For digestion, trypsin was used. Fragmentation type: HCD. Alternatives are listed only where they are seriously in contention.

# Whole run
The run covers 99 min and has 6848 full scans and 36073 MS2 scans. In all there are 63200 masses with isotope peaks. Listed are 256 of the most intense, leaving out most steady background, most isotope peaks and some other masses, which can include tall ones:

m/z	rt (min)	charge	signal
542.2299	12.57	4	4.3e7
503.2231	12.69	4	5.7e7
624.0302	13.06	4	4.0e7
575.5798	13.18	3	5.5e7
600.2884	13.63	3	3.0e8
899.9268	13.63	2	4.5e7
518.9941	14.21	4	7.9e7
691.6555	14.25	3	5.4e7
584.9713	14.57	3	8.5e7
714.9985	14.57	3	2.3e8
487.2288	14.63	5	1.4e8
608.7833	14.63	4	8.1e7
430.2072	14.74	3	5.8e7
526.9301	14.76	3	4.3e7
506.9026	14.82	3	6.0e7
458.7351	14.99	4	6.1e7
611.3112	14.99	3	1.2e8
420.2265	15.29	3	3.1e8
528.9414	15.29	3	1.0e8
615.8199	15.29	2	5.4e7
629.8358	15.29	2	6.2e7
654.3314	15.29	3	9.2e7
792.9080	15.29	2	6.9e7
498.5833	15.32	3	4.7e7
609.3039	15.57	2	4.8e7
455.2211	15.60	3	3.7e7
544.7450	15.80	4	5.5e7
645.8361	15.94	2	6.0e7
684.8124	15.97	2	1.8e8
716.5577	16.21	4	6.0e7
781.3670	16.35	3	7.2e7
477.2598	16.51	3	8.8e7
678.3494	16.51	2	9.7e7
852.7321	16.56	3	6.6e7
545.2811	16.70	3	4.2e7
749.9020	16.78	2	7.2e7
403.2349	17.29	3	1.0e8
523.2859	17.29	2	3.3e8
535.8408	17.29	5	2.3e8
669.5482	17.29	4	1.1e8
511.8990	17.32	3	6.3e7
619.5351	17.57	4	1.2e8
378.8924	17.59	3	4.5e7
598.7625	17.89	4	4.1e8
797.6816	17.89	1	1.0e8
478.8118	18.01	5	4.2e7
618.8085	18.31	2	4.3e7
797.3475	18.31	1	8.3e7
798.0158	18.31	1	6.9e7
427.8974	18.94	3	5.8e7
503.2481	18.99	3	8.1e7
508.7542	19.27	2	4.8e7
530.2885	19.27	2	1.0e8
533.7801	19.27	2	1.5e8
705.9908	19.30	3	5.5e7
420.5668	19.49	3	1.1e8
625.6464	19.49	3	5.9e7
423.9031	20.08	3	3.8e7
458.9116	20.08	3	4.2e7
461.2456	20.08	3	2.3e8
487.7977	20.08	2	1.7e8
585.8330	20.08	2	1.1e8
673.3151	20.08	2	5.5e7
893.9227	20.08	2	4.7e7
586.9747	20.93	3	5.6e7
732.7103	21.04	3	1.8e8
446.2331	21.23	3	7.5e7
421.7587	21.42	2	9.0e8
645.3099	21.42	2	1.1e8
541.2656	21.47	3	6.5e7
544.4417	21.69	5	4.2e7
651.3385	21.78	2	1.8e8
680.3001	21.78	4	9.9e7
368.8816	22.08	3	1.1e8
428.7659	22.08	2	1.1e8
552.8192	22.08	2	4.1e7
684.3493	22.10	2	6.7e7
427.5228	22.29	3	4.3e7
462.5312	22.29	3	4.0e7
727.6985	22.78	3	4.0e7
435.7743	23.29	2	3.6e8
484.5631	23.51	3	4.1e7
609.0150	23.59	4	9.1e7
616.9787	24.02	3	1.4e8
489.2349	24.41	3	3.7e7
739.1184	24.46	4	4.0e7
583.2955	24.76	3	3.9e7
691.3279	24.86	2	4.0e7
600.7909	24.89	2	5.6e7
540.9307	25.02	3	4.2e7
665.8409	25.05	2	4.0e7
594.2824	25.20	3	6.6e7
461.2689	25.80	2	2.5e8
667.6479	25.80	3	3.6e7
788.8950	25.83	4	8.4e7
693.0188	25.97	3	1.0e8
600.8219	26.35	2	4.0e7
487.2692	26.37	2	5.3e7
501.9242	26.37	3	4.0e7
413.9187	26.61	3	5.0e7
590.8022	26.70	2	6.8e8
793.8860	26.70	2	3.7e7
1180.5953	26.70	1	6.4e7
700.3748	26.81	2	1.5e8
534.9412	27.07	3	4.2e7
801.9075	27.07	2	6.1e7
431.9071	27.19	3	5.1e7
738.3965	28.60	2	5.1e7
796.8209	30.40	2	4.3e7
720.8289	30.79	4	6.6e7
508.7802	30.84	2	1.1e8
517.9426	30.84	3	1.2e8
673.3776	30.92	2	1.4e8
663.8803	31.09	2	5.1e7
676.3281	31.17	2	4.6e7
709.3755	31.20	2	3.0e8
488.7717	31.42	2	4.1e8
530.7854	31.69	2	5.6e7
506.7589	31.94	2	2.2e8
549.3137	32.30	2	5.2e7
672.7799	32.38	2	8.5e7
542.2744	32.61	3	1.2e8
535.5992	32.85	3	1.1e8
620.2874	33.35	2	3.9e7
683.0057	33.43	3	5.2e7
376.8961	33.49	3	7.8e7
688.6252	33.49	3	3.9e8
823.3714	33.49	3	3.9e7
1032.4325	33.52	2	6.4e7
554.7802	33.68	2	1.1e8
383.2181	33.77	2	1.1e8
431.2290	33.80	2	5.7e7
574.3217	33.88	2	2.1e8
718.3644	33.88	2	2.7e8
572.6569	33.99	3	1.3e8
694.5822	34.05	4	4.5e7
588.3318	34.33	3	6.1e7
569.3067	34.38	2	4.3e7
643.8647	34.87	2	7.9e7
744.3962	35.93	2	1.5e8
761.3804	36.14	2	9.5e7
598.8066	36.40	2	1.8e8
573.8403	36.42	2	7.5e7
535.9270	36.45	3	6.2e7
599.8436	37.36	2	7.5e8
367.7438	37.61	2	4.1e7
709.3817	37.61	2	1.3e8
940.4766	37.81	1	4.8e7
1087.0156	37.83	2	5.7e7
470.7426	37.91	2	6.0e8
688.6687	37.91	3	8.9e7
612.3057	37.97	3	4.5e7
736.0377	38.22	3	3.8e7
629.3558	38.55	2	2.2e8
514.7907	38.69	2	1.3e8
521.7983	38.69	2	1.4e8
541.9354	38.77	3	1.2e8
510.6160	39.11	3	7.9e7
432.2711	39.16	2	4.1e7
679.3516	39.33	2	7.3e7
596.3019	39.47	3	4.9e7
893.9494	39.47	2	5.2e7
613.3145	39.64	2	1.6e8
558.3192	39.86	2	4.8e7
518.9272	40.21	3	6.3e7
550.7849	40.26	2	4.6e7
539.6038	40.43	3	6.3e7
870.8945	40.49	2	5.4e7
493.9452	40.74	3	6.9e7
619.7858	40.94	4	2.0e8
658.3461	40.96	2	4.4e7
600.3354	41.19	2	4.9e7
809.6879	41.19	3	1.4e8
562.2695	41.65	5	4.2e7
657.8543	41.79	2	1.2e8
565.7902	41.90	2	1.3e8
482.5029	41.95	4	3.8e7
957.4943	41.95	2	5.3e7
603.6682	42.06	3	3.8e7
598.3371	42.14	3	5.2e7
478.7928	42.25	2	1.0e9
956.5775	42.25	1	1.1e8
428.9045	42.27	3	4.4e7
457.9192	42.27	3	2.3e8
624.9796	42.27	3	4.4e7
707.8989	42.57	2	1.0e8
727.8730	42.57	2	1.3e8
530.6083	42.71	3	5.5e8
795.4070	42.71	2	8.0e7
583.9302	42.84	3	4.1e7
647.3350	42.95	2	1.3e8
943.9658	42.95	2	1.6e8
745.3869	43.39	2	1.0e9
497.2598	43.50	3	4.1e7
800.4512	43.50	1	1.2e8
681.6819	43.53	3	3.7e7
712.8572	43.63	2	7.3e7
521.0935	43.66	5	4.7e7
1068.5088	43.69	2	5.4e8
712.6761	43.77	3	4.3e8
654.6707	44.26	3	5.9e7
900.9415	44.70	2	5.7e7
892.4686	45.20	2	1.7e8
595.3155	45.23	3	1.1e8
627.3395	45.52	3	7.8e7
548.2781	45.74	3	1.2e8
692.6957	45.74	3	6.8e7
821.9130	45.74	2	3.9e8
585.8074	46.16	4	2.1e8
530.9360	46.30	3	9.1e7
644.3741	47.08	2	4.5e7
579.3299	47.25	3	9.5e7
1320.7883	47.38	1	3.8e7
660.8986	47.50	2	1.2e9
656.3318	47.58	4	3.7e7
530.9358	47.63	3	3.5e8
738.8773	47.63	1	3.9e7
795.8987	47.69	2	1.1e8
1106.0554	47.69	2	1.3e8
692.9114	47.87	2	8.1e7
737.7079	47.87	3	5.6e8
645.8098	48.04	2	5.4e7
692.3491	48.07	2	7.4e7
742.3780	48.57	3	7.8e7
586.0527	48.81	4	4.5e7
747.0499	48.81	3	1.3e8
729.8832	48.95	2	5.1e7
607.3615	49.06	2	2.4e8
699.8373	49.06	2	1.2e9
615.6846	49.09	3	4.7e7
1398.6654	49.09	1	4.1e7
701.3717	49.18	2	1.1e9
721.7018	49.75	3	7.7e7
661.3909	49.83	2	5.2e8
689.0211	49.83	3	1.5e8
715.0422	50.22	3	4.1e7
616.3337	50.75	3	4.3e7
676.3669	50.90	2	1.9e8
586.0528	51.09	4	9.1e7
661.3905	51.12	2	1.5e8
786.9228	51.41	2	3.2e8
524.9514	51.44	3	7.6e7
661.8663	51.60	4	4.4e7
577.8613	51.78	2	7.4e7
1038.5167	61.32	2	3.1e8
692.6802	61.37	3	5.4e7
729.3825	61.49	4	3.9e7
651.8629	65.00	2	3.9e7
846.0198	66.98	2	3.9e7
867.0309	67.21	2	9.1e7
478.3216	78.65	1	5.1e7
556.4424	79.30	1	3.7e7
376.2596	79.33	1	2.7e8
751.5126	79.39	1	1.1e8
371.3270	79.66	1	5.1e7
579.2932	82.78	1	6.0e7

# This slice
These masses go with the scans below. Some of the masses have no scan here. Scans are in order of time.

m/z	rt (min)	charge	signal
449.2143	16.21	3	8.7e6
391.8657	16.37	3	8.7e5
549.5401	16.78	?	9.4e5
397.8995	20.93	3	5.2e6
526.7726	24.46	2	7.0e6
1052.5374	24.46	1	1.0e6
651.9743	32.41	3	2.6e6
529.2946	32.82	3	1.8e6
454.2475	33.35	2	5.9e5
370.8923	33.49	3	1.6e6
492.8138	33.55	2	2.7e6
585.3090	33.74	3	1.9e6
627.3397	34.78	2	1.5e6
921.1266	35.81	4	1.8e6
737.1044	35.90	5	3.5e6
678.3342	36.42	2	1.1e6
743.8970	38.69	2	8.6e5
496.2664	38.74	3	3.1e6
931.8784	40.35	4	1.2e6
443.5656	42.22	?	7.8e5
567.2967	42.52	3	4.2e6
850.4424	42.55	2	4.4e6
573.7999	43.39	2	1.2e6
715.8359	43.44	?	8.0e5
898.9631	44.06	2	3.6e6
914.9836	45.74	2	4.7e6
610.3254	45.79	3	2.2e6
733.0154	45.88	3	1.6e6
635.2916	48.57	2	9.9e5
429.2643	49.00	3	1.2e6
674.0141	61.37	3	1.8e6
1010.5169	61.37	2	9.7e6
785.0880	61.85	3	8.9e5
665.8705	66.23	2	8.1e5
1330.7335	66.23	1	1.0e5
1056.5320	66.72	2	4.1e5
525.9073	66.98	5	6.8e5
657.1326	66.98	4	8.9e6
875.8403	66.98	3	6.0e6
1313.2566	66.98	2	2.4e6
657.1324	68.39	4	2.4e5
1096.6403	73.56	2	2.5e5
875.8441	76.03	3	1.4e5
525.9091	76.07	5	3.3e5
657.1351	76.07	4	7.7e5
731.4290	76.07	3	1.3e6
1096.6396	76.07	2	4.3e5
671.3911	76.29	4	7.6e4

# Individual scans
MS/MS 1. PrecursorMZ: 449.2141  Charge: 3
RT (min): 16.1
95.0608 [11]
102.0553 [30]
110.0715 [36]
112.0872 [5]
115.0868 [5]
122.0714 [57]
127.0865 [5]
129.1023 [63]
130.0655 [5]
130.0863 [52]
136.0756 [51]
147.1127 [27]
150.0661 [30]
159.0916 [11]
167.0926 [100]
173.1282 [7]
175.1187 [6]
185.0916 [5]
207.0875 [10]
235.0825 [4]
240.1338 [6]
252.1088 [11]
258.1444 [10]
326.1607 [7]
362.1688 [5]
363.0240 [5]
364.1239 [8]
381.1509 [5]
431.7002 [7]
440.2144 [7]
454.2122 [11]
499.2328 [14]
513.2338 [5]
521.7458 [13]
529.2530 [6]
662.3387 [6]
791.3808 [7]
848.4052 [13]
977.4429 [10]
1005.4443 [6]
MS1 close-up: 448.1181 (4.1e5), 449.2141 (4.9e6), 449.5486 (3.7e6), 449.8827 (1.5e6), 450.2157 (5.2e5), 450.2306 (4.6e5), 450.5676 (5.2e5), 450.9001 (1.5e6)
Putative IDs:
1. RHGEWGPSYEK: probable
Explained peaks: y1 147.11 | b6++ 362.17 | b8++ 454.21 | y1-H2O 129.10 | y1-NH3 130.09 | y2-H2O 258.14 | y2-NH3++ 130.07 | y7-H2O 848.41 | y8-H2O 977.44 | b3-H2O++ 167.09 | int. PS 185.09 | imm E 102.06 | imm H 110.07 | imm R-NH3 112.09 | imm Y 136.08 | imm W 159.09

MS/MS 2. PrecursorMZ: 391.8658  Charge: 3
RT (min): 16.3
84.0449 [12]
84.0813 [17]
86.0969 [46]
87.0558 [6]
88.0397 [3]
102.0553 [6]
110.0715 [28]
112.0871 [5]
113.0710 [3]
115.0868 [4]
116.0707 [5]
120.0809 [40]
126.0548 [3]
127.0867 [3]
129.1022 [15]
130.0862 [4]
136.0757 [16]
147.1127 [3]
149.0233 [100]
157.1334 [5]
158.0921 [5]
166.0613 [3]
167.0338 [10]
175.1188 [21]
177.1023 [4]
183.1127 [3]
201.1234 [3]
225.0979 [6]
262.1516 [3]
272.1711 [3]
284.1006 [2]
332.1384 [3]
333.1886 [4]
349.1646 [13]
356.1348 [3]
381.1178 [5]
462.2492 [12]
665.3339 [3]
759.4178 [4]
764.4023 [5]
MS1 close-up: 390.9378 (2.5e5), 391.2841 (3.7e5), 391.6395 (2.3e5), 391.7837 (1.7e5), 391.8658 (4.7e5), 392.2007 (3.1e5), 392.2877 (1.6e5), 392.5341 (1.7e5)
Putative IDs:
1. NYHPTVIC[Propionamide]R: probable
Explained peaks: y1 175.12 | y2 349.16 | y3 462.25 | y6 759.42 | y1-NH3 158.09 | y2-NH3 332.14 | a1 87.06 | imm L/I 86.10 | imm H 110.07 | imm R-NH3 112.09 | imm Y 136.08

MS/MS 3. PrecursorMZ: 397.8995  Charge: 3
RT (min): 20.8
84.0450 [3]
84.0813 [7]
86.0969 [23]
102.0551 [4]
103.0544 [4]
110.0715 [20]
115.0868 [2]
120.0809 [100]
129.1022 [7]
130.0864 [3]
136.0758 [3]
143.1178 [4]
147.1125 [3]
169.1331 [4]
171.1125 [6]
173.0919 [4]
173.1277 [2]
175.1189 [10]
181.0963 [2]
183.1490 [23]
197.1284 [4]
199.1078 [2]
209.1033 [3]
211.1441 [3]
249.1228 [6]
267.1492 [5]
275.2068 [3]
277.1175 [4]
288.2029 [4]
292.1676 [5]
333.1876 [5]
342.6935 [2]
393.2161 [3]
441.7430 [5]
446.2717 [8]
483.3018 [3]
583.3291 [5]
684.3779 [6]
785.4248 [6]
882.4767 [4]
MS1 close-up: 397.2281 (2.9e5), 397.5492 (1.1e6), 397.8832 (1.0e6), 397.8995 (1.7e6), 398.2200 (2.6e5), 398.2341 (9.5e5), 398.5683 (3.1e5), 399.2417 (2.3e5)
Putative IDs:
1. VPIPTTHLSAR: confident
Explained peaks: y1 175.12 | y3 333.19 | y4 446.27 | y5 583.33 | y5++ 292.17 | y6 684.38 | y6++ 342.69 | y7 785.42 | y7++ 393.22 | y8 882.48 | y8++ 441.74 | b2 197.13 | a2 169.13 | imm L/I 86.10 | imm H 110.07

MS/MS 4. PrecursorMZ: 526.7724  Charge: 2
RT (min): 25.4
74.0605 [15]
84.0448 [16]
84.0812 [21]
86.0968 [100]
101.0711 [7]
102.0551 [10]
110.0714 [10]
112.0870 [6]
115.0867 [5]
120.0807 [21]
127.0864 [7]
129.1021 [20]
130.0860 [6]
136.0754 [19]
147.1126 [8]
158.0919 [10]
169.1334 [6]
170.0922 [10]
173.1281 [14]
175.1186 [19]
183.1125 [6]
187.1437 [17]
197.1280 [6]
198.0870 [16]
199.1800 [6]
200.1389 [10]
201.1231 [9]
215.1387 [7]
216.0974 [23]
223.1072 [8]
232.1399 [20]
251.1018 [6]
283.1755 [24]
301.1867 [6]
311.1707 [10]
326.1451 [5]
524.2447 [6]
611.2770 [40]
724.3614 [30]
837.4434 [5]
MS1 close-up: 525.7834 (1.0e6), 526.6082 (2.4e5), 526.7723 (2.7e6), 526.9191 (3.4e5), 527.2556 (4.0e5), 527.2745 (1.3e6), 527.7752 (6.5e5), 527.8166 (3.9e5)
Putative IDs:
1. GGTLISYEGR: confident
Explained peaks: y1 175.12 | y2 232.14 | y4 524.24 | y5 611.28 | y6 724.36 | y7 837.44 | b3 216.10 | y1-NH3 158.09 | b3-H2O 198.09 | b4-H2O 311.17 | int. IS-CO 173.13 | int. IS-H2O 183.11 | int. TL-CO 187.14 | int. TL-H2O 197.13 | int. IS 201.12 | int. TL 215.14 | int. SY-CO 223.11 | int. SY 251.10 | imm T 74.06 | imm E-H2O 84.04 | imm L/I 86.10 | imm E 102.06 | imm R-NH3 112.09 | imm Y 136.08

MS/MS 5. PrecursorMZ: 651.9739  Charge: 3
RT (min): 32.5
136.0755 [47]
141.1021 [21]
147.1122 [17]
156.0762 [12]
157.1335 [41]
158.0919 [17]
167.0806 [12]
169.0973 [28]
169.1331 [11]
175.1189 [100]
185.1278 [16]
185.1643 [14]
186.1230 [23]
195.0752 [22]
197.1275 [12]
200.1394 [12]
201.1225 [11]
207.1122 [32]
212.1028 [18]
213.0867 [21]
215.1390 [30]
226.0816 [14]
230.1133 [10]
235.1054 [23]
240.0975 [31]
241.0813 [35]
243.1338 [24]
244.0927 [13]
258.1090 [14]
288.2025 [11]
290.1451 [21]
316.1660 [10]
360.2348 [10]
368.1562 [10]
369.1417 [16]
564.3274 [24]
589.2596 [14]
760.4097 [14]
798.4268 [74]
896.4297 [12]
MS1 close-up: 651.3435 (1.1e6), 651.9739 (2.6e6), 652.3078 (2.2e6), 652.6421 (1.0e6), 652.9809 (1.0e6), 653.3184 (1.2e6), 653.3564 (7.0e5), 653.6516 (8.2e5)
Putative IDs:
1. QEQENEGNNIFSGFK[Carbamidomethyl]R: possible
Explained peaks: y1 175.12 | y2 360.23 | y4 564.33 | y6 798.43 | b2 258.11 | y1-NH3 158.09 | b2-H2O 240.10 | b2-NH3 241.08 | b3-H2O 368.16 | b3-NH3 369.14 | a2 230.11

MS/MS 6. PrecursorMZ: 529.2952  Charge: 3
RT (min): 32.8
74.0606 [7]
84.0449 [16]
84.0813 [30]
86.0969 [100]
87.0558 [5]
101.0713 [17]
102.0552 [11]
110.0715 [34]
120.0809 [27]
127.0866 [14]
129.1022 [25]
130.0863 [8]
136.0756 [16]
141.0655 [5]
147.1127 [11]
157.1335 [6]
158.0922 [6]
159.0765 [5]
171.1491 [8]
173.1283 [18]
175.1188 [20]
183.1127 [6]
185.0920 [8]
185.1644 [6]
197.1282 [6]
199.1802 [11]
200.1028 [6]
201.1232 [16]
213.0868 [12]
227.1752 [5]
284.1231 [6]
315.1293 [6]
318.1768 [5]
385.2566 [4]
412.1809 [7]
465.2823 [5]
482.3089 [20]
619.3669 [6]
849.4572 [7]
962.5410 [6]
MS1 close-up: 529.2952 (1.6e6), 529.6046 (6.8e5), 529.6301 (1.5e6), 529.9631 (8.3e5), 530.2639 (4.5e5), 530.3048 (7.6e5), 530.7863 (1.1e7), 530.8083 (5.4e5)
Putative IDs:
1. VPDAQIITEHPPIR: confident
Explained peaks: y1 175.12 | y3 385.26 | y4 482.31 | y5 619.37 | y7 849.46 | y8 962.54 | b2 197.13 | y1-NH3 158.09 | y4-NH3 465.28 | int. PD-CO 185.09 | int. II-CO 199.18 | int. AQ 200.10 | int. PD 213.09 | int. II 227.18 | int. PDA 284.12 | int. DAQ 315.13 | int. PDAQ 412.18 | imm T 74.06 | imm E-H2O 84.04 | imm L/I 86.10 | imm Q 101.07 | imm E 102.06 | imm H 110.07

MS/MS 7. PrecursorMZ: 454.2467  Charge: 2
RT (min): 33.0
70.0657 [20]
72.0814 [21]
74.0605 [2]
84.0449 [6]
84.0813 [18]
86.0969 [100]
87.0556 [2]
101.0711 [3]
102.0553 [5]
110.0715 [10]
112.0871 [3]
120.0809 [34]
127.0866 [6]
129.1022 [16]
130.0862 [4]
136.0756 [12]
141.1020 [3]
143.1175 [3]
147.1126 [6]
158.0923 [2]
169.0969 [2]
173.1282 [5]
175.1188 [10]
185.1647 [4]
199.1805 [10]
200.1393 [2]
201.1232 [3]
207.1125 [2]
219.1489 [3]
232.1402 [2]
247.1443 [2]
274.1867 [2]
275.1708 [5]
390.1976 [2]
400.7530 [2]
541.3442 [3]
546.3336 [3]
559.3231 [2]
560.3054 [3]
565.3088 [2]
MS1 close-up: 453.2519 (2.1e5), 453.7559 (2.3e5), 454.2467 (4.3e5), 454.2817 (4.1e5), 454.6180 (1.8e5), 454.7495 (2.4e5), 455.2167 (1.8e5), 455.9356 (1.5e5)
Putative IDs:
1. LSFGLDGAK: confident
Explained peaks: y1 147.11 | y3 275.17 | y4 390.20 | y6 560.31 | b2 201.12 | y1-H2O 129.10 | y1-NH3 130.09 | y2-H2O 200.14 | a2 173.13 | imm K-NH3 84.08 | imm L/I 86.10 | imm F 120.08

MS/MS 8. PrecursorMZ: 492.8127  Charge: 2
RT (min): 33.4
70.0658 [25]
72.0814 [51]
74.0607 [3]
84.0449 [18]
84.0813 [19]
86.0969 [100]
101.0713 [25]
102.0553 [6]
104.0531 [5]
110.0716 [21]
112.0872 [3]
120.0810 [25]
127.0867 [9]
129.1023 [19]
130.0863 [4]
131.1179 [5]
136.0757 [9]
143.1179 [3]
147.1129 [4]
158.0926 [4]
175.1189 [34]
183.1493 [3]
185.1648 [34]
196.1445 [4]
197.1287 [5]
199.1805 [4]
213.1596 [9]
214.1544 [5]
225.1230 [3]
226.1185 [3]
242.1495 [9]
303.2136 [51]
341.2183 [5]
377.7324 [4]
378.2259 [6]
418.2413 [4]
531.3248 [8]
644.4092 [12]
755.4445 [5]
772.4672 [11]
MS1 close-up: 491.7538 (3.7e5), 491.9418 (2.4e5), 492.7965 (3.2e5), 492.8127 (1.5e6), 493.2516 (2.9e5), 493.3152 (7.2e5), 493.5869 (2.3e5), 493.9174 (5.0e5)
Putative IDs:
1. VAAVKDLIR: possible
Explained peaks: y1 175.12 | y5 644.41 | b3 242.15 | b4 341.22 | y1-NH3 158.09 | a2 143.12 | a3 214.15 | imm V 72.08 | imm K-NH3 84.08 | imm L/I 86.10 | imm R-NH3 112.09

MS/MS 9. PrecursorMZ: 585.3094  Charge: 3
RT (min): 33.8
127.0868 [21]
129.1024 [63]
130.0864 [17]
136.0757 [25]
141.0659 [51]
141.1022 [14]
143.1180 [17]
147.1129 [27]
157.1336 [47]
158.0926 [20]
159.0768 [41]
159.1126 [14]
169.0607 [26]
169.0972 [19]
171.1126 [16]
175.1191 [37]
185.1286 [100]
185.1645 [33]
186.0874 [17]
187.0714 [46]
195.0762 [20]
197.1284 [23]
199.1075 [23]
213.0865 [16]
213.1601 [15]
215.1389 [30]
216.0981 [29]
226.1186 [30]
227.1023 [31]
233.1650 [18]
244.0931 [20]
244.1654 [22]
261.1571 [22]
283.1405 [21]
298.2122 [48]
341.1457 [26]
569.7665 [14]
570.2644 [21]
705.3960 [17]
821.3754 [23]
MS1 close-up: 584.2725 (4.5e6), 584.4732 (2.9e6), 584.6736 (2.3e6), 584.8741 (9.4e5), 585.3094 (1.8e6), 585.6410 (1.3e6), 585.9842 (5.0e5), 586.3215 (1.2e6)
Putative IDs:
1. ANPENPAIELGPEFKK: probable
Explained peaks: y1 147.11 | y6 705.40 | b2 186.09 | b3 283.14 | y1-H2O 129.10 | y1-NH3 130.09 | b2-NH3 169.06 | a2 158.09

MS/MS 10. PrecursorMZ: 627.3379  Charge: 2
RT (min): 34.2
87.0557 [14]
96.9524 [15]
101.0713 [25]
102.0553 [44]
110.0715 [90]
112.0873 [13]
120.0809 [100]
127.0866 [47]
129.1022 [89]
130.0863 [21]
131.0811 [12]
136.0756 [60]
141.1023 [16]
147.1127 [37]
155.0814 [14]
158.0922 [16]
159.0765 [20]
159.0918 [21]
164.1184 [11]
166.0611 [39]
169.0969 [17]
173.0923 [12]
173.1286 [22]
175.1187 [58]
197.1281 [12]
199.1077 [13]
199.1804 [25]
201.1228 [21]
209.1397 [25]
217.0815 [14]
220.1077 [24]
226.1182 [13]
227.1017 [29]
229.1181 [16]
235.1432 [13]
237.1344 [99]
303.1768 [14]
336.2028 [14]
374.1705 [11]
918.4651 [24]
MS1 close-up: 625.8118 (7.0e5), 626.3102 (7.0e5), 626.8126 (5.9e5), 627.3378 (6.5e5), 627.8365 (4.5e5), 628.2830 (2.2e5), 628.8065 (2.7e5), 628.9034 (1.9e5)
Putative IDs:
1. VHVPEFLEQR: probable
Explained peaks: y1 175.12 | y2 303.18 | y7 918.47 | b2 237.13 | b3 336.20 | y1-NH3 158.09 | a2 209.14 | int. PEF 374.17 | imm Q 101.07 | imm E 102.06 | imm H 110.07 | imm R-NH3 112.09 | imm F 120.08

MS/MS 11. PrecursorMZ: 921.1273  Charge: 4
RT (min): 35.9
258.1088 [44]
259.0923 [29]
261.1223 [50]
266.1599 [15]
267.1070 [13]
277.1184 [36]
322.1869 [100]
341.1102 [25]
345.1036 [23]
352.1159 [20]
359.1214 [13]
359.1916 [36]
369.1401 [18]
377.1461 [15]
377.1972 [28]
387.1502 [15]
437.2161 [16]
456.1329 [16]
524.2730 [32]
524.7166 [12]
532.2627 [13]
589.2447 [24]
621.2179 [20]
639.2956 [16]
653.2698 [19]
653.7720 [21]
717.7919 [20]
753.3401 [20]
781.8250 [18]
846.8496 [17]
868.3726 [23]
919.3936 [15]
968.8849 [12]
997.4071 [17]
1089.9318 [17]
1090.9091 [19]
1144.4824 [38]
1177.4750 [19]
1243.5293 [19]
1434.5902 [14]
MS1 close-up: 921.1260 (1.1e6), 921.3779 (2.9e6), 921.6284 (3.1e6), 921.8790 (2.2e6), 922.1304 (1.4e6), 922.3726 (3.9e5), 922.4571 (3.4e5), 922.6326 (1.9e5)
Putative IDs:
1. HKEHEEEEEQEQEEDENPYVFEDNDFETK: confident
Explained peaks: y3 377.20 | y4 524.27 | y5 639.30 | y6 753.34 | y7 868.37 | y8 997.41 | y9 1144.48 | y10 1243.53 | b2 266.16 | b4 532.26 | b7 919.39 | b8++ 524.72 | b9 1177.48 | b9++ 589.24 | b10++ 653.27 | b11 1434.59 | b11++ 717.79 | b12++ 781.83 | b17++ 1089.93 | y3-H2O 359.19 | int. EQ 258.11 | int. EE 259.09 | int. PY 261.12 | int. EH 267.11 | int. FE 277.12 | int. DEN-H2O 341.11 | int. DND 345.10 | int. DEN 359.12 | int. EEQ-H2O 369.14 | int. NDF 377.15 | int. EEQ 387.15 | b10++ isotope 653.77

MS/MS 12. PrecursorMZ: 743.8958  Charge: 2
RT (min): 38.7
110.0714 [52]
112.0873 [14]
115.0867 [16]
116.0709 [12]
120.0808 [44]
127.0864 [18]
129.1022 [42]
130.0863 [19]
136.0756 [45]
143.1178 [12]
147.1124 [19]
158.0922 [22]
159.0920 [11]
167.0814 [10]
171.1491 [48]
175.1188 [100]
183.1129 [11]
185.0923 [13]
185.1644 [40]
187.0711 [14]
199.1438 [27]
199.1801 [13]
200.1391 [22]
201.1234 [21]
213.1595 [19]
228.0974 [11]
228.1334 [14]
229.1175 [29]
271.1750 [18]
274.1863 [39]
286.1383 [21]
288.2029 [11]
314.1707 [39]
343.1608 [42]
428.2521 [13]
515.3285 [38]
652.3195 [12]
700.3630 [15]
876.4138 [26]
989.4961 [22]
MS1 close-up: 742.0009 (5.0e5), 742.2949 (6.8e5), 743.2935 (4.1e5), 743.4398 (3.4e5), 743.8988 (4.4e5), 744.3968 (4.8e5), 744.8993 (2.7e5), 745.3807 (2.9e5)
Putative IDs:
1. VVDAIISHGC[Carbamidomethyl]FLR: confident
Explained peaks: y1 175.12 | y2 288.20 | y5 652.32 | y7 876.41 | y8 989.50 | b2 199.14 | b3 314.17 | y1-NH3 158.09 | y2-NH3 271.18 | a2 171.15 | int. IS-H2O 183.11 | int. DA 187.07 | int. IS 201.12 | int. VDA 286.14 | imm H 110.07 | imm R-NH3 112.09 | imm F 120.08

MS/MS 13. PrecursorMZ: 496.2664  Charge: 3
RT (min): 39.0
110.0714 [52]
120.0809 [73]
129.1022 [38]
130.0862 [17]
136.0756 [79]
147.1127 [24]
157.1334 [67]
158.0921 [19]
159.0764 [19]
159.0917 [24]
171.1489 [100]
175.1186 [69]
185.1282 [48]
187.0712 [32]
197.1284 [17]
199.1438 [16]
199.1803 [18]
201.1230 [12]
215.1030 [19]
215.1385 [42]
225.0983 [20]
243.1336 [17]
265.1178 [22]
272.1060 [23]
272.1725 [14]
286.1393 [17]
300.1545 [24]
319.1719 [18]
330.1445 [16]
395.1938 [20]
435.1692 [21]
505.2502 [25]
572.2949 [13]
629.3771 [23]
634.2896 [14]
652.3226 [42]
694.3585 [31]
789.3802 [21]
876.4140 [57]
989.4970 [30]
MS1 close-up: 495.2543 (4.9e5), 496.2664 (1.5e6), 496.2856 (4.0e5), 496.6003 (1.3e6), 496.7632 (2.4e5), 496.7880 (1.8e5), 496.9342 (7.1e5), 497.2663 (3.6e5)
The same neutral mass as scan 12, at another charge and at about the same time. Recurring here: that scan's b2, y1, y5, y7 and y8.
Putative IDs:
1. VVDAIISHGC[Carbamidomethyl]FLR: confident
Explained peaks: y1 175.12 | y5 652.32 | y6 789.38 | y6++ 395.19 | y7 876.41 | y8 989.50 | y12++ 694.36 | b2 199.14 | y1-NH3 158.09 | a2 171.15 | int. AI-CO 157.13 | int. DA-CO 159.08 | int. AI 185.13 | int. DA 187.07 | int. IS 201.12 | int. VD 215.10 | int. SH 225.10 | int. VDA 286.14 | int. DAI 300.15 | imm H 110.07 | imm F 120.08

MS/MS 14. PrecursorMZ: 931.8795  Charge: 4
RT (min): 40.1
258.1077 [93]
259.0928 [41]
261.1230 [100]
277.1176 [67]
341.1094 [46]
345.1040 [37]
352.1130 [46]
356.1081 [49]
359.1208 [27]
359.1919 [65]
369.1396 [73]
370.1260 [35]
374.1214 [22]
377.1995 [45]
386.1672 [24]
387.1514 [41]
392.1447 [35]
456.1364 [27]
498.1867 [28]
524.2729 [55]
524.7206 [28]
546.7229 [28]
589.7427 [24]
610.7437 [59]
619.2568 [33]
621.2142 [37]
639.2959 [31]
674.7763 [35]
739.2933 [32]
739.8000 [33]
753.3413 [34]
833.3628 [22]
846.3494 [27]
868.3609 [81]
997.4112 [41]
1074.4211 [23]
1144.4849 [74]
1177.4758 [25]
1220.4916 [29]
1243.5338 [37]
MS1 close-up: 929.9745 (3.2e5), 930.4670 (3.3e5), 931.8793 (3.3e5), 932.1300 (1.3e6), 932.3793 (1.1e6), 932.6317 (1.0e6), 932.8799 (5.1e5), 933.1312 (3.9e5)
Putative IDs:
1. HK[Carbamyl]EHEEEEEQEQEEDENPYVFEDNDFETK: unlikely
Explained peaks: y3 377.20 | y4 524.27 | y5 639.30 | y6 753.34 | y7 868.36 | y8 997.41 | y9 1144.48 | y10 1243.53 | b6 833.36 | b9 1220.49 | b9++ 610.74 | b10++ 674.78 | b11++ 739.29 | y3-H2O 359.19 | b8-NH3 1074.42 | int. DEN-H2O 341.11 | int. DND 345.10 | int. EED-H2O 356.11 | int. DEN 359.12 | int. EEQ-H2O 369.14 | int. EED 374.12 | int. QEQ 386.17 | int. EEQ 387.15 | int. FED 392.14 | b11++ isotope 739.80

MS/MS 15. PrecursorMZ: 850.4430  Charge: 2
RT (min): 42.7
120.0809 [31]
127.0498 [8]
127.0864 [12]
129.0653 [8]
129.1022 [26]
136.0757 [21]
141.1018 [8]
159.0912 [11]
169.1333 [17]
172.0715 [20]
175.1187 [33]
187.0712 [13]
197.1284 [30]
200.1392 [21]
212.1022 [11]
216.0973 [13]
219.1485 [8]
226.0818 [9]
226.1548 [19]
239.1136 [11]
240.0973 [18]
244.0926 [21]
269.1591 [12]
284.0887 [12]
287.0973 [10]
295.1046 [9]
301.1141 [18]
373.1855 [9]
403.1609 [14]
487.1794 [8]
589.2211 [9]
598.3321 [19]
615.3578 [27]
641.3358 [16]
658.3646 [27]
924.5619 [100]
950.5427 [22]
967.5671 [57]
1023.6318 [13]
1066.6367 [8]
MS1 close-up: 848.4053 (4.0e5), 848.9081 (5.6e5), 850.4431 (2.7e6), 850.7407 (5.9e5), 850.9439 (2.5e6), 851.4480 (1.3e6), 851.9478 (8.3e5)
Putative IDs:
1. ADGNEFVPVIPK[Carbamyl]NTR: probable
Explained peaks: y1 175.12 | y5 658.36 | y8 967.57 | y9 1066.64 | b2 187.07 | b3 244.09 | b5 487.18 | y3-NH3 373.19 | y5-NH3 641.34 | y8-NH3 950.54 | b3-H2O 226.08 | a3 216.10 | int. DGN 287.10 | int. GNE 301.11 | imm F 120.08

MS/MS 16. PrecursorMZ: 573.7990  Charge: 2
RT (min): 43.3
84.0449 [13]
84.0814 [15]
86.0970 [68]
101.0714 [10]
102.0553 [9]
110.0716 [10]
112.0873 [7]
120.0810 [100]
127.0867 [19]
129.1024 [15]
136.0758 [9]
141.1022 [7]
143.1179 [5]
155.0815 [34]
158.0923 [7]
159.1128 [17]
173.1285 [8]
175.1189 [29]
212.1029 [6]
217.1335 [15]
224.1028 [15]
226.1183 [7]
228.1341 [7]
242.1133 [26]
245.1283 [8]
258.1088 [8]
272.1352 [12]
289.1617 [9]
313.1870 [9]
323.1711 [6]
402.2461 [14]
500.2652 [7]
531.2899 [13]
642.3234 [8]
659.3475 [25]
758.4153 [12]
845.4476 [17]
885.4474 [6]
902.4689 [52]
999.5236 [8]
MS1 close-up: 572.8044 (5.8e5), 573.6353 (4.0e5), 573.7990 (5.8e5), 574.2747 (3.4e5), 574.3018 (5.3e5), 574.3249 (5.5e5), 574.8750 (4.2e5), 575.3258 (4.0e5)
Putative IDs:
1. FPGSVQEINR: confident
Explained peaks: y1 175.12 | y2 289.16 | y3 402.25 | y4 531.29 | y5 659.35 | y6 758.42 | y7 845.45 | y8 902.47 | y9 999.52 | y9++ 500.27 | b2 245.13 | y1-NH3 158.09 | y2-NH3 272.14 | y5-NH3 642.32 | y8-NH3 885.45 | a2 217.13 | int. PG-CO 127.09 | int. PG 155.08 | int. PGS-H2O 224.10 | int. VQ 228.13 | int. PGS 242.11 | int. QE 258.11 | imm E-H2O 84.04 | imm L/I 86.10 | imm Q 101.07 | imm E 102.06 | imm R-NH3 112.09 | imm F 120.08

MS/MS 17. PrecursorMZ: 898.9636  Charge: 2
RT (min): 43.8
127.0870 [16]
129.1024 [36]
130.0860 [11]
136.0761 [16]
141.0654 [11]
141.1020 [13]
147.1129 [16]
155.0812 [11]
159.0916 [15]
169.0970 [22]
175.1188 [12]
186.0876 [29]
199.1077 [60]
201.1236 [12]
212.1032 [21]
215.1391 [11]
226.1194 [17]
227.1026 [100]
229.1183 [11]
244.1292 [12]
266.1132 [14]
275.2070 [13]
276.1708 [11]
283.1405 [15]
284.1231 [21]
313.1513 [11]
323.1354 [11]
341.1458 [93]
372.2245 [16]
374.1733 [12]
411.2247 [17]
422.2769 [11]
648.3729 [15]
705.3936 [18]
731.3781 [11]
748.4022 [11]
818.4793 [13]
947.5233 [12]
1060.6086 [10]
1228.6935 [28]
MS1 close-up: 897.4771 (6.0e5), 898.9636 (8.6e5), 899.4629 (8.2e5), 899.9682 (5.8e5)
Putative IDs: unidentified

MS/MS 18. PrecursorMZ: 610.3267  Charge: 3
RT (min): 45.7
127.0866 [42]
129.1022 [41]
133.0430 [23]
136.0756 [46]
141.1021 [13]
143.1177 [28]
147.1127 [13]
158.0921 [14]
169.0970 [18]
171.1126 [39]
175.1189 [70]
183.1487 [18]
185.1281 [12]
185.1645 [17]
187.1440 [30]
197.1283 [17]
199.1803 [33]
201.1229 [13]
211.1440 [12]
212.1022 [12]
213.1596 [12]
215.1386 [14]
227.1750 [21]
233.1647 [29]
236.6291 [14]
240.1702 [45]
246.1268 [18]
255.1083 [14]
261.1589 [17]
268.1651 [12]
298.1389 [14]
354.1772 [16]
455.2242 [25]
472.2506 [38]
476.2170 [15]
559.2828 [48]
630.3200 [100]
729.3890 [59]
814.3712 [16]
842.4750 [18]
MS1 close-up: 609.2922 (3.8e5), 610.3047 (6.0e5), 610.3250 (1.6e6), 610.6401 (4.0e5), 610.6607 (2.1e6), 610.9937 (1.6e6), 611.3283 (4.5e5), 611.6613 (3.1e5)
Putative IDs:
1. VANSIIGATC[Carbamidomethyl]LVASPAER: probable
Explained peaks: y1 175.12 | y4 472.25 | y4++ 236.63 | y5 559.28 | y6 630.32 | y7 729.39 | y8 842.48 | b2 171.11 | y1-NH3 158.09 | y4-NH3 455.22 | b4-H2O 354.18 | a2 143.12 | int. PA-CO 141.10 | int. PA 169.10 | int. LV-CO 185.16 | int. II-CO 199.18 | int. SI 201.12 | int. LV 213.16 | int. II 227.18 | int. PAE 298.14 | imm C(cam) 133.04

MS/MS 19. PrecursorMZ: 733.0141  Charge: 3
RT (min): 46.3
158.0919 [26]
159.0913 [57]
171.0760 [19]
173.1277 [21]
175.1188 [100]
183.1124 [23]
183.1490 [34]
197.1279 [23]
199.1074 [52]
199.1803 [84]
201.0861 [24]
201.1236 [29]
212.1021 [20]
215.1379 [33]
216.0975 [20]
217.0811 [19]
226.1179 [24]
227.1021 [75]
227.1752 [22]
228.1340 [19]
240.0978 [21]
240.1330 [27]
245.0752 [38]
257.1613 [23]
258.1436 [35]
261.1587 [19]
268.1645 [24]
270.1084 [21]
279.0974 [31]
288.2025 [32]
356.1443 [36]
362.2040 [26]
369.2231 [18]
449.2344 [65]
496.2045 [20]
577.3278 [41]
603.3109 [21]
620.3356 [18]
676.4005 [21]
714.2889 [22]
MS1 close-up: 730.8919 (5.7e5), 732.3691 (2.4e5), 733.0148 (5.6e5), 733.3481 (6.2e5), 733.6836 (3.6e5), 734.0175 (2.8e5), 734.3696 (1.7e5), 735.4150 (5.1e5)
Putative IDs:
1. LLPEEGTAEYDEMVK[Carbamyl]SSQK: unlikely
Explained peaks: y3 362.20 | y4 449.23 | y5 620.34 | b2 227.18 | y2-H2O 257.16 | y2-NH3 258.14 | y5-NH3 603.31 | a2 199.18 | int. PEE 356.14

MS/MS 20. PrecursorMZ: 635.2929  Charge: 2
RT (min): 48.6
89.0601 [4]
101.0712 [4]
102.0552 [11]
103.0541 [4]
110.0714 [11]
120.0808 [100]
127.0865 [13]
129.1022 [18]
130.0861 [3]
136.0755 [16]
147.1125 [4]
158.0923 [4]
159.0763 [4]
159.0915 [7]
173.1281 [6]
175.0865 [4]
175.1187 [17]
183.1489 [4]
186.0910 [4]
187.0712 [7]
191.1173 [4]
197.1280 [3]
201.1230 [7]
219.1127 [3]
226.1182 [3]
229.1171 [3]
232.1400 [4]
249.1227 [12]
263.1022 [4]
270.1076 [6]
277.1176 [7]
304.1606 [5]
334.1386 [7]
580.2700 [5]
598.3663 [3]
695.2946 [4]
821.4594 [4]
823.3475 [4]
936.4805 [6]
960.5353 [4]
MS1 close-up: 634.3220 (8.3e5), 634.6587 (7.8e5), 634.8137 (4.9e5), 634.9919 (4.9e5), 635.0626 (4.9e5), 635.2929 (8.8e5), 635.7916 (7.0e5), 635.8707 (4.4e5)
Putative IDs:
1. EGFLQDFEER: confident
Explained peaks: y1 175.12 | y2 304.16 | y4 580.27 | y5 695.29 | y6 823.35 | b2 187.07 | b3 334.14 | y1-NH3 158.09 | a1 102.06 | a2 159.08 | int. FE-CO 249.12 | int. DF 263.10 | int. FE 277.12 | imm Q 101.07 | imm F 120.08

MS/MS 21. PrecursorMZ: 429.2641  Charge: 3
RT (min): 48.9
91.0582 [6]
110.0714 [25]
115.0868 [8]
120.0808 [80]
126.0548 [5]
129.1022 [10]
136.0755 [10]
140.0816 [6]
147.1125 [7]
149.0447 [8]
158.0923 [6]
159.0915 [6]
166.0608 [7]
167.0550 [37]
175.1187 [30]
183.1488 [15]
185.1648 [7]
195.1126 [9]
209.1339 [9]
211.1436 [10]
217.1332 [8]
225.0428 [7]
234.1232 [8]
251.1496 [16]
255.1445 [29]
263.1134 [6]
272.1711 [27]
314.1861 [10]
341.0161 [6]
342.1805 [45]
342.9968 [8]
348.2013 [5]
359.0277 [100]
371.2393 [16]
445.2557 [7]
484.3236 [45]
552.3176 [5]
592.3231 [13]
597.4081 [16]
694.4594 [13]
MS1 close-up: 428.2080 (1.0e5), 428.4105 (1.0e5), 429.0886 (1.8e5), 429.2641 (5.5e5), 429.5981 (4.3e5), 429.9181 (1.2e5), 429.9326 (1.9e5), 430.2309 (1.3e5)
Putative IDs:
1. LHPPFPLLVPR: confident
Explained peaks: y1 175.12 | y2 272.17 | y3 371.24 | y4 484.32 | y5 597.41 | y6 694.46 | b2 251.15 | b3 348.20 | b4 445.26 | b5 592.32 | y1-NH3 158.09 | y2-NH3 255.14 | int. PL-CO 183.15 | int. PP 195.11 | int. PL 211.14 | int. PPF 342.18 | int. PPFPL 552.32 | imm H 110.07 | imm F 120.08

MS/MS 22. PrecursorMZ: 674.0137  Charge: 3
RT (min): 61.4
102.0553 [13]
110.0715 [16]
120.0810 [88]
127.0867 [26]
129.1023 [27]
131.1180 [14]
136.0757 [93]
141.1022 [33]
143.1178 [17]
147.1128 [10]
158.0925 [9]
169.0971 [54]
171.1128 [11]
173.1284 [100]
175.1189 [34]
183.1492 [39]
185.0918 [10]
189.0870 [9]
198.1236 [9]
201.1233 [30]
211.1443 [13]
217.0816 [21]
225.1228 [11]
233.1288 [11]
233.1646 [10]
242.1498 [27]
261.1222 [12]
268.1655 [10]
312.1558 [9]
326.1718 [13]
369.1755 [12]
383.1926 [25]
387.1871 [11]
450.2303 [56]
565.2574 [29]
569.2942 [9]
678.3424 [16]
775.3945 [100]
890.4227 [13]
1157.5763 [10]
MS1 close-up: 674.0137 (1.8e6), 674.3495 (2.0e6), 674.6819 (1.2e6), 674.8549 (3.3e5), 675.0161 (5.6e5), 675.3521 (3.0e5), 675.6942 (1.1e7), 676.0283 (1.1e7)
Putative IDs:
1. SISELGIYPAVDPLDSTSR: probable
Explained peaks: y1 175.12 | y4 450.23 | y5 565.26 | y6 678.34 | y7 775.39 | y8 890.42 | y11 1157.58 | b2 201.12 | y1-NH3 158.09 | b6-H2O 569.29 | a2 173.13 | int. PA-CO 141.10 | int. LG-CO 143.12 | int. PA 169.10 | int. LG 171.11 | int. PL-CO 183.15 | int. ST 189.09 | int. PL 211.14 | int. SE 217.08 | int. YP-CO 233.13 | int. YP 261.12 | int. PAV 268.17 | int. VDP 312.16 | int. DPL 326.17 | int. PAVD 383.19 | int. SELG 387.19 | imm E 102.06 | imm Y 136.08

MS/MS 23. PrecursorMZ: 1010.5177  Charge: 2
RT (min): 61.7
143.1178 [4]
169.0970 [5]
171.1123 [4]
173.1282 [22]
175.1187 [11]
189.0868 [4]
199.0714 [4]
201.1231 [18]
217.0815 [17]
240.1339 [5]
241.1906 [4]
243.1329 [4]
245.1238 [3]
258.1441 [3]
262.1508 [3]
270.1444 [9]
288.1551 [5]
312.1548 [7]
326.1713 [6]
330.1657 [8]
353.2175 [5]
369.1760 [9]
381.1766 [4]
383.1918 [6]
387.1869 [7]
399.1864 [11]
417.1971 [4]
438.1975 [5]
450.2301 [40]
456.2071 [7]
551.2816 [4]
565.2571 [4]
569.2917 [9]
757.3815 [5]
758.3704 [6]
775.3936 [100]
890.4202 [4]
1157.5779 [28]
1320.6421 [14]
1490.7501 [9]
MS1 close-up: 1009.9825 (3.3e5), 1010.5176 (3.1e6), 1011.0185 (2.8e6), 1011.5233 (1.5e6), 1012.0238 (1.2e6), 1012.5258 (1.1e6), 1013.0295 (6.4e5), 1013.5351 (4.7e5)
Same neutral mass as scan 22, in a different charge state and at about the same time. The peaks in common include that scan's b2, y1, y4, y5, y7, y8 and y11.
Putative IDs:
1. SISELGIYPAVDPLDSTSR: confident
Explained peaks: y1 175.12 | y2 262.15 | y4 450.23 | y5 565.26 | y7 775.39 | y8 890.42 | y11 1157.58 | y12 1320.64 | y14 1490.75 | b2 201.12 | b3 288.16 | b4 417.20 | y2-NH3 245.12 | y7-H2O 757.38 | y7-NH3 758.37 | b3-H2O 270.14 | b4-H2O 399.19 | b6-H2O 569.29 | a2 173.13 | int. LG-CO 143.12 | int. PA 169.10 | int. LG 171.11 | int. ST 189.09 | int. SE-H2O 199.07 | int. SE 217.08 | int. EL 243.13 | int. VDP 312.15 | int. DPL 326.17 | int. ISE 330.17 | int. PAVD 383.19 | int. SELG 387.19

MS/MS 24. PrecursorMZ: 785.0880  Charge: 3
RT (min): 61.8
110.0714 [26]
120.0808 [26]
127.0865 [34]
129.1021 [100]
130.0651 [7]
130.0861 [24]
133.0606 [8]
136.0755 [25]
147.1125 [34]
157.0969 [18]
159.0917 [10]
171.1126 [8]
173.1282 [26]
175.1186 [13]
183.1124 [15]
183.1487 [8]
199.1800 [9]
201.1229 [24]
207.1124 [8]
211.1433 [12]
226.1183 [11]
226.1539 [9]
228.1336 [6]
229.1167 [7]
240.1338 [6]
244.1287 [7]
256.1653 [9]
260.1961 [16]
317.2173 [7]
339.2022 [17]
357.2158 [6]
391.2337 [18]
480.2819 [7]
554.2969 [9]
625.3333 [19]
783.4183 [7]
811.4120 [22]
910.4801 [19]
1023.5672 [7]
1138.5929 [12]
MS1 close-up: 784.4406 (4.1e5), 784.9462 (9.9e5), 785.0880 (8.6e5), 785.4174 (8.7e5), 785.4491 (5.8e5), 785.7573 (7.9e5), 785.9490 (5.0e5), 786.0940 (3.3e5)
Putative IDs:
1. GVVTVAALDAEAHQALAQQYGIK: probable
Explained peaks: y1 147.11 | y2 260.20 | y3 317.22 | y4 480.28 | b2 157.10 | b3 256.17 | b4 357.22 | y1-NH3 130.09 | b4-H2O 339.20 | a2 129.10 | int. VA 171.11 | int. VT-CO 173.13 | int. VT-H2O 183.11 | int. VT 201.12 | int. LD 229.12 | imm H 110.07 | imm Y 136.08

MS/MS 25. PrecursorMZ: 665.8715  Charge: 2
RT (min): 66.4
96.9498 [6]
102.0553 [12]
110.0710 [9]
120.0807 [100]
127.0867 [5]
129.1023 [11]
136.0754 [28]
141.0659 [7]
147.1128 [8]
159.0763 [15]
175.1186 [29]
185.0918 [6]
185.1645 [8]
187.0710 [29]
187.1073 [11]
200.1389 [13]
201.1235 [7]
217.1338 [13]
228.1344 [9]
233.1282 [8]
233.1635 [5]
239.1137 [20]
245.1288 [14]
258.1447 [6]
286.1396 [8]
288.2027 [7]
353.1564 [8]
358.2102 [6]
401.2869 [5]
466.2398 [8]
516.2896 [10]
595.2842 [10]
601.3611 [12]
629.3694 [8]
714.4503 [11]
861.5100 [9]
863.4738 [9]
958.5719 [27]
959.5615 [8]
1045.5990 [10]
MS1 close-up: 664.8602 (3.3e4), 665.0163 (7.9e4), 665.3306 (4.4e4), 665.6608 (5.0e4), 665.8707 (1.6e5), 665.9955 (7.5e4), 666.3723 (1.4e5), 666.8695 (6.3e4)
Putative IDs:
1. GEVSPFLAELLR: confident
Explained peaks: y1 175.12 | y2 288.20 | y3 401.29 | y5 601.36 | y6 714.45 | y7 861.51 | y8 958.57 | y9 1045.60 | b2 187.07 | b3 286.14 | a2 159.08 | a3 258.14 | int. SP 185.09 | int. VS 187.11 | int. PF-CO 217.13 | int. PF 245.13 | int. PFL 358.21 | imm E 102.06 | imm F 120.08
Apparently also in the isolation window: THNLEPYFESFINNLR (3+), giving b2 239.11 | b3 353.16 | b4 466.24 | y4 516.29 | b5 595.28 | y5 629.37 | y7 863.47

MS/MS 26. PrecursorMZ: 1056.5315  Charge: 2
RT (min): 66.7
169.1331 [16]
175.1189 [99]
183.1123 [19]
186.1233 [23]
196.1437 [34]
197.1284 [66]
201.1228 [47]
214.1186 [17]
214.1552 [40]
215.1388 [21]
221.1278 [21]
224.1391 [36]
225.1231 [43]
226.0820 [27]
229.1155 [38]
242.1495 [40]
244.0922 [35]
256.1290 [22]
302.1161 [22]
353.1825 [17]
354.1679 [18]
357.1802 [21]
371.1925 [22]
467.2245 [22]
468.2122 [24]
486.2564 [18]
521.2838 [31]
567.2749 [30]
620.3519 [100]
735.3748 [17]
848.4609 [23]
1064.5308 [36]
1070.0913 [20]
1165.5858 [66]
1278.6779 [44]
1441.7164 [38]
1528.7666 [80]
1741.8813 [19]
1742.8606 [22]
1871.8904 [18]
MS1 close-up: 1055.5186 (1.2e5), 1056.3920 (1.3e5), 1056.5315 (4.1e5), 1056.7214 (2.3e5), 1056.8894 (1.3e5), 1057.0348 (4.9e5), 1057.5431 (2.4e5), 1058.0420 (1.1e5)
Putative IDs:
1. QLENVSYLTSELDVFQAR: confident
Explained peaks: y1 175.12 | y4 521.28 | y5 620.35 | y6 735.37 | y7 848.46 | y9 1064.53 | y10 1165.59 | y11 1278.68 | y13 1528.77 | y15 1741.88 | b2 242.15 | b3 371.19 | b2-H2O 224.14 | b2-NH3 225.12 | b3-H2O 353.18 | b3-NH3 354.17 | b4-H2O 467.22 | b4-NH3 468.21 | b5-NH3 567.27 | a2 214.16 | int. NV-CO 186.12 | int. LT-H2O 197.13 | int. NV 214.12 | int. LT 215.14 | int. EN-H2O 226.08 | int. EN 244.09

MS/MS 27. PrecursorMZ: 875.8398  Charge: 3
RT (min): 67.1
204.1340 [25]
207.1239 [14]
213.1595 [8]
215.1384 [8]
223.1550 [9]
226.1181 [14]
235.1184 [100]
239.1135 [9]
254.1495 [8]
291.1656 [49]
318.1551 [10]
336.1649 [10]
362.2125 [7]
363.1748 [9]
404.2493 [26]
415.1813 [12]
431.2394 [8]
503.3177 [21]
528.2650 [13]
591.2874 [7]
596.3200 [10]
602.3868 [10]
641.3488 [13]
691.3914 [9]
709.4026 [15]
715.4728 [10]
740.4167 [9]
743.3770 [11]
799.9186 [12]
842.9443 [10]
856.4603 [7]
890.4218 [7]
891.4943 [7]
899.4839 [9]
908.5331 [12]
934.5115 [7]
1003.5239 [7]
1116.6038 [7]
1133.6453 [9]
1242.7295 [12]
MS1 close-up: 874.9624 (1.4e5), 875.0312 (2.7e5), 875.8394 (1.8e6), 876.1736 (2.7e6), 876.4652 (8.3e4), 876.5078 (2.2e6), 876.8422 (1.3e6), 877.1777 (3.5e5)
Putative IDs:
1. AKPHTIFLPQHIDADLILVVLSGK: probable
Explained peaks: y2 204.13 | y3 291.17 | y4 404.25 | y5 503.32 | y6 602.39 | y7 715.47 | y12 1242.73 | b8 908.53 | b10 1133.65 | b15++ 842.94 | b16++ 899.48 | int. PHT-H2O 318.16 | int. PHT 336.16 | int. PQH 363.17 | int. IDAD 415.18 | int. PQHID 591.29 | int. PHTIF 596.32 | int. PHTIFL 709.40

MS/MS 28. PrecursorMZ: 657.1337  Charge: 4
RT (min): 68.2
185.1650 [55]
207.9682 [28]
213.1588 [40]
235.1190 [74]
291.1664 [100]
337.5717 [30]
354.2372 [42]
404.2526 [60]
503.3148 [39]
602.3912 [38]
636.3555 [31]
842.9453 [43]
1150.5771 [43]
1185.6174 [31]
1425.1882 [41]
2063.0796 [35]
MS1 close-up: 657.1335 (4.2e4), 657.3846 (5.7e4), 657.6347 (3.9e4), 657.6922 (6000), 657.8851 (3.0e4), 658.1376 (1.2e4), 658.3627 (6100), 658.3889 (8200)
The same neutral mass as scan 27, at another charge. Shared peaks include scan 27's b15++, y3, y4, y5 and y6.
Putative IDs:
1. AKPHTIFLPQHIDADLILVVLSGK: possible
Explained peaks: y3 291.17 | y4 404.25 | y5 503.31 | y6 602.39 | b15++ 842.95

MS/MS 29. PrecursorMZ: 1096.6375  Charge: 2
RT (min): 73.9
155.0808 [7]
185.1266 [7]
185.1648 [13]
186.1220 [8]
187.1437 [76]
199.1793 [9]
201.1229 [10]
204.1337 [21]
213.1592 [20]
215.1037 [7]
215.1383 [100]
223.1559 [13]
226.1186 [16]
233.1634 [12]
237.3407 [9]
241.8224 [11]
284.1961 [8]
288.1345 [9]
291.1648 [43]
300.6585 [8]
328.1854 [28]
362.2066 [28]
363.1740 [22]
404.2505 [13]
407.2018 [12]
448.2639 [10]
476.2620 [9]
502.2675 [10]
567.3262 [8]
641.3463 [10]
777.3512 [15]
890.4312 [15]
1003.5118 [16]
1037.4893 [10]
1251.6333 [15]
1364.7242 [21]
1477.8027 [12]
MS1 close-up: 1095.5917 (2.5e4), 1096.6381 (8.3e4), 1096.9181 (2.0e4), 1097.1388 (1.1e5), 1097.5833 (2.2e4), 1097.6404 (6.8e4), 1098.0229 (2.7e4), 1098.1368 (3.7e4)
Against scan 27, this peptide measures about 433.24 Da lighter. Shared peaks include that scan's y2, y3 and y4.
Putative IDs:
1. TIFLPQHIDADLILVVLSGK: probable
Explained peaks: y2 204.13 | y3 291.16 | y4 404.25 | b2 215.14 | b3 362.21 | b11 1251.63 | b12 1364.72 | b13 1477.80 | y2-H2O 186.12 | a2 187.14 | int. LV-CO 185.16 | int. LS 201.12 | int. LV 213.16 | int. PQ 226.12 | int. PQH 363.17 | int. LPQH 476.26

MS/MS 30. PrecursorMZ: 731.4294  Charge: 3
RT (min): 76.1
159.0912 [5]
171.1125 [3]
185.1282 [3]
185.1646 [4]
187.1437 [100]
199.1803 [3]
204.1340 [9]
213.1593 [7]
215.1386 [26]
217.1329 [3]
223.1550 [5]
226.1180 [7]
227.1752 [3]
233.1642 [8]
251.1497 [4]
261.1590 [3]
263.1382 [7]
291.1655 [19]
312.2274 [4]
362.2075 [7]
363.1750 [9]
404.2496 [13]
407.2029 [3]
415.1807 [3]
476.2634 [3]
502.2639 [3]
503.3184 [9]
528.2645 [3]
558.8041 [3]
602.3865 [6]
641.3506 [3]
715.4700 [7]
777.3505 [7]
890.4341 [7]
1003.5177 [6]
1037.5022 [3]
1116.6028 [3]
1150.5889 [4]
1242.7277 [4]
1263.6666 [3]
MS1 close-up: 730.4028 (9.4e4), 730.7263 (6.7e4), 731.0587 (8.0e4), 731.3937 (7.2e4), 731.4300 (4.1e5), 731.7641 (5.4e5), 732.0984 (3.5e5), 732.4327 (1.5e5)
Same neutral mass as scan 29, in a different charge state, but 2 min later. Shared peaks include scan 29's b2, b3, y2, y3 and y4.
Putative IDs:
1. TIFLPQHIDADLILVVLSGK: probable
Explained peaks: y2 204.13 | y3 291.17 | y4 404.25 | y5 503.32 | y6 602.39 | y7 715.47 | y12 1242.73 | b2 215.14 | b3 362.21 | a2 187.14 | int. LV-CO 185.16 | int. LI-CO 199.18 | int. LV 213.16 | int. HI-CO 223.16 | int. PQ 226.12 | int. LI 227.18 | int. IF-CO 233.16 | int. HI 251.15 | int. IF 261.16 | int. LVV 312.23 | int. PQH 363.18 | int. IDAD 415.18 | int. LPQH 476.26

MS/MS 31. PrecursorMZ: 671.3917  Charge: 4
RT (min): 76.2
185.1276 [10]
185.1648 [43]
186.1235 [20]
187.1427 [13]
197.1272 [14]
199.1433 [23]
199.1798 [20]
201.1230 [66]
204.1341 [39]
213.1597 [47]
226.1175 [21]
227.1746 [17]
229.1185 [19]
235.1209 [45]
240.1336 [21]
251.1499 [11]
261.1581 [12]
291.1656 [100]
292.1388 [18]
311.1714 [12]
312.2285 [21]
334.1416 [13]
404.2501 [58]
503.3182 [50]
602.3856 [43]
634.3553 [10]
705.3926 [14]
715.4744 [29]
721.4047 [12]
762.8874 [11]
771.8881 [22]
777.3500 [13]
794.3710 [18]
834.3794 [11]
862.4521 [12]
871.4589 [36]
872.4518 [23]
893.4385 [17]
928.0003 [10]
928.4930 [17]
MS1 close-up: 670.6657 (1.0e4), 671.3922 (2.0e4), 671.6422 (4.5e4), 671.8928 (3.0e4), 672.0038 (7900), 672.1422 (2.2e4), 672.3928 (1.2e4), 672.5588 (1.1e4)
Putative IDs:
1. AK[Carbamidomethyl]PHTIFLPQHIDADLILVVLSGK: unlikely
2. AKPH[Carbamidomethyl]TIFLPQHIDADLILVVLSGK: unlikely
Explained peaks, taking the likeliest candidate: y2 204.13 | y3 291.17 | y4 404.25 | y5 503.32 | y6 602.39 | y7 715.47 | b15++ 871.46 | b16++ 928.00 | y2-H2O 186.12 | b2-NH3 240.13 | b15-H2O++ 862.45 | int. LV-CO 185.16 | int. VV 199.14 | int. LI-CO 199.18 | int. LS 201.12 | int. LV 213.16 | int. PQ 226.12 | int. LI 227.17 | int. ID 229.12 | int. PH 235.12 | int. HI 251.15 | int. IF 261.16 | int. LVV 312.23

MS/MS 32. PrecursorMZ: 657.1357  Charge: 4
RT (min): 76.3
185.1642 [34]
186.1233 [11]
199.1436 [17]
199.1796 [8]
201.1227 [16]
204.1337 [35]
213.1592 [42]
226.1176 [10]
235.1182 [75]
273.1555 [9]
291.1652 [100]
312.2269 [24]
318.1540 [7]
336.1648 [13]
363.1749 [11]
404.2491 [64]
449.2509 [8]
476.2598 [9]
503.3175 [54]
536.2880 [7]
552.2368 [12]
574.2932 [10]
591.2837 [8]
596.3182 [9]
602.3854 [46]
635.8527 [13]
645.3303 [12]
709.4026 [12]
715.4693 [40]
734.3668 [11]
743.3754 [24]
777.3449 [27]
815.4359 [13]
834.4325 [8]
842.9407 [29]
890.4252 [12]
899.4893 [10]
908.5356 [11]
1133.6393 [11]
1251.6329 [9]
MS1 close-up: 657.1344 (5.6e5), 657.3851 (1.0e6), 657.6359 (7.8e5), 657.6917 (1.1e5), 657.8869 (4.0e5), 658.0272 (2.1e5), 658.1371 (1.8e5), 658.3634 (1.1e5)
The same neutral mass as scan 27, at another charge, but 9 min later. Shared peaks include that scan's b15++, b16++, y2, y3, y4, y5, y6 and y7.
Putative IDs:
1. AKPHTIFLPQHIDADLILVVLSGK: probable
Explained peaks: y2 204.13 | y3 291.17 | y4 404.25 | y5 503.32 | y6 602.39 | y7 715.47 | b8 908.54 | b10 1133.64 | b11++ 635.85 | b15++ 842.94 | b16++ 899.49 | y2-H2O 186.12 | y3-H2O 273.16 | b15-NH3++ 834.43 | int. LV-CO 185.16 | int. VV 199.14 | int. LS 201.12 | int. LV 213.16 | int. PQ 226.12 | int. PH 235.12 | int. LVV 312.23 | int. PHT-H2O 318.15 | int. PHT 336.16 | int. PQH 363.17 | int. PHTI 449.25 | int. LPQH 476.26 | int. PQHID 591.28 | int. PHTIF 596.32 | int. PHTIFL 709.40

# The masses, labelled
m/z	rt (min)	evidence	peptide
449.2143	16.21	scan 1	RHGEWGPSYEK
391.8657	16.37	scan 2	NYHPTVIC[Propionamide]R
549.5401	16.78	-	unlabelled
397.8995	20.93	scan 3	VPIPTTHLSAR
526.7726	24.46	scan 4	GGTLISYEGR
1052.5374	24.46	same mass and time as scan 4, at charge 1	GGTLISYEGR
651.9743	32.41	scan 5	QEQENEGNNIFSGFK[Carbamidomethyl]R (only a guess)
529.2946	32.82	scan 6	VPDAQIITEHPPIR
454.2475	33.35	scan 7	LSFGLDGAK
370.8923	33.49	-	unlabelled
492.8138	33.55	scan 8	VAAVKDLIR (uncertain)
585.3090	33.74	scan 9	ANPENPAIELGPEFKK
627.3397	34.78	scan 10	VHVPEFLEQR
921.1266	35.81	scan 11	HKEHEEEEEQEQEEDENPYVFEDNDFETK
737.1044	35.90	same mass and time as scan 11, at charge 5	HKEHEEEEEQEQEEDENPYVFEDNDFETK
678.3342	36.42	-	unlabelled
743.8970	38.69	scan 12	VVDAIISHGC[Carbamidomethyl]FLR
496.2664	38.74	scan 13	VVDAIISHGC[Carbamidomethyl]FLR
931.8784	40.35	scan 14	HK[Carbamyl]EHEEEEEQEQEEDENPYVFEDNDFETK (only a guess)
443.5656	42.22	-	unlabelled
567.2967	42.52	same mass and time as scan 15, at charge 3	ADGNEFVPVIPK[Carbamyl]NTR
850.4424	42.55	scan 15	ADGNEFVPVIPK[Carbamyl]NTR
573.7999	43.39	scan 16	FPGSVQEINR
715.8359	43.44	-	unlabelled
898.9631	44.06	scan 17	unlabelled
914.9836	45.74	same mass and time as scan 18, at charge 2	VANSIIGATC[Carbamidomethyl]LVASPAER
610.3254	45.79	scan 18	VANSIIGATC[Carbamidomethyl]LVASPAER
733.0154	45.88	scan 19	LLPEEGTAEYDEMVK[Carbamyl]SSQK (only a guess)
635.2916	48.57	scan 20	EGFLQDFEER
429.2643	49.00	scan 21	LHPPFPLLVPR
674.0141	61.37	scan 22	SISELGIYPAVDPLDSTSR
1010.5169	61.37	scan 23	SISELGIYPAVDPLDSTSR
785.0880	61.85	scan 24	GVVTVAALDAEAHQALAQQYGIK
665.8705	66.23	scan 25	GEVSPFLAELLR
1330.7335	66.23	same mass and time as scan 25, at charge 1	GEVSPFLAELLR
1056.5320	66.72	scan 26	QLENVSYLTSELDVFQAR
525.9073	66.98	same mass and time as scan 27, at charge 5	AKPHTIFLPQHIDADLILVVLSGK
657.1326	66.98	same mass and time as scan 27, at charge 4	AKPHTIFLPQHIDADLILVVLSGK
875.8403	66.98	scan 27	AKPHTIFLPQHIDADLILVVLSGK
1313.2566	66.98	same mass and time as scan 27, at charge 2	AKPHTIFLPQHIDADLILVVLSGK
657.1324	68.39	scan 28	AKPHTIFLPQHIDADLILVVLSGK (uncertain)
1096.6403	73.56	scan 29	TIFLPQHIDADLILVVLSGK
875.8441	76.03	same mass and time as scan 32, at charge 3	AKPHTIFLPQHIDADLILVVLSGK
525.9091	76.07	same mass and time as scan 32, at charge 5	AKPHTIFLPQHIDADLILVVLSGK
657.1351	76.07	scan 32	AKPHTIFLPQHIDADLILVVLSGK
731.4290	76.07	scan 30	TIFLPQHIDADLILVVLSGK
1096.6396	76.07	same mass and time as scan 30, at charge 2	TIFLPQHIDADLILVVLSGK
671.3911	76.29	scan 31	AK[Carbamidomethyl]PHTIFLPQHIDADLILVVLSGK (only a guess)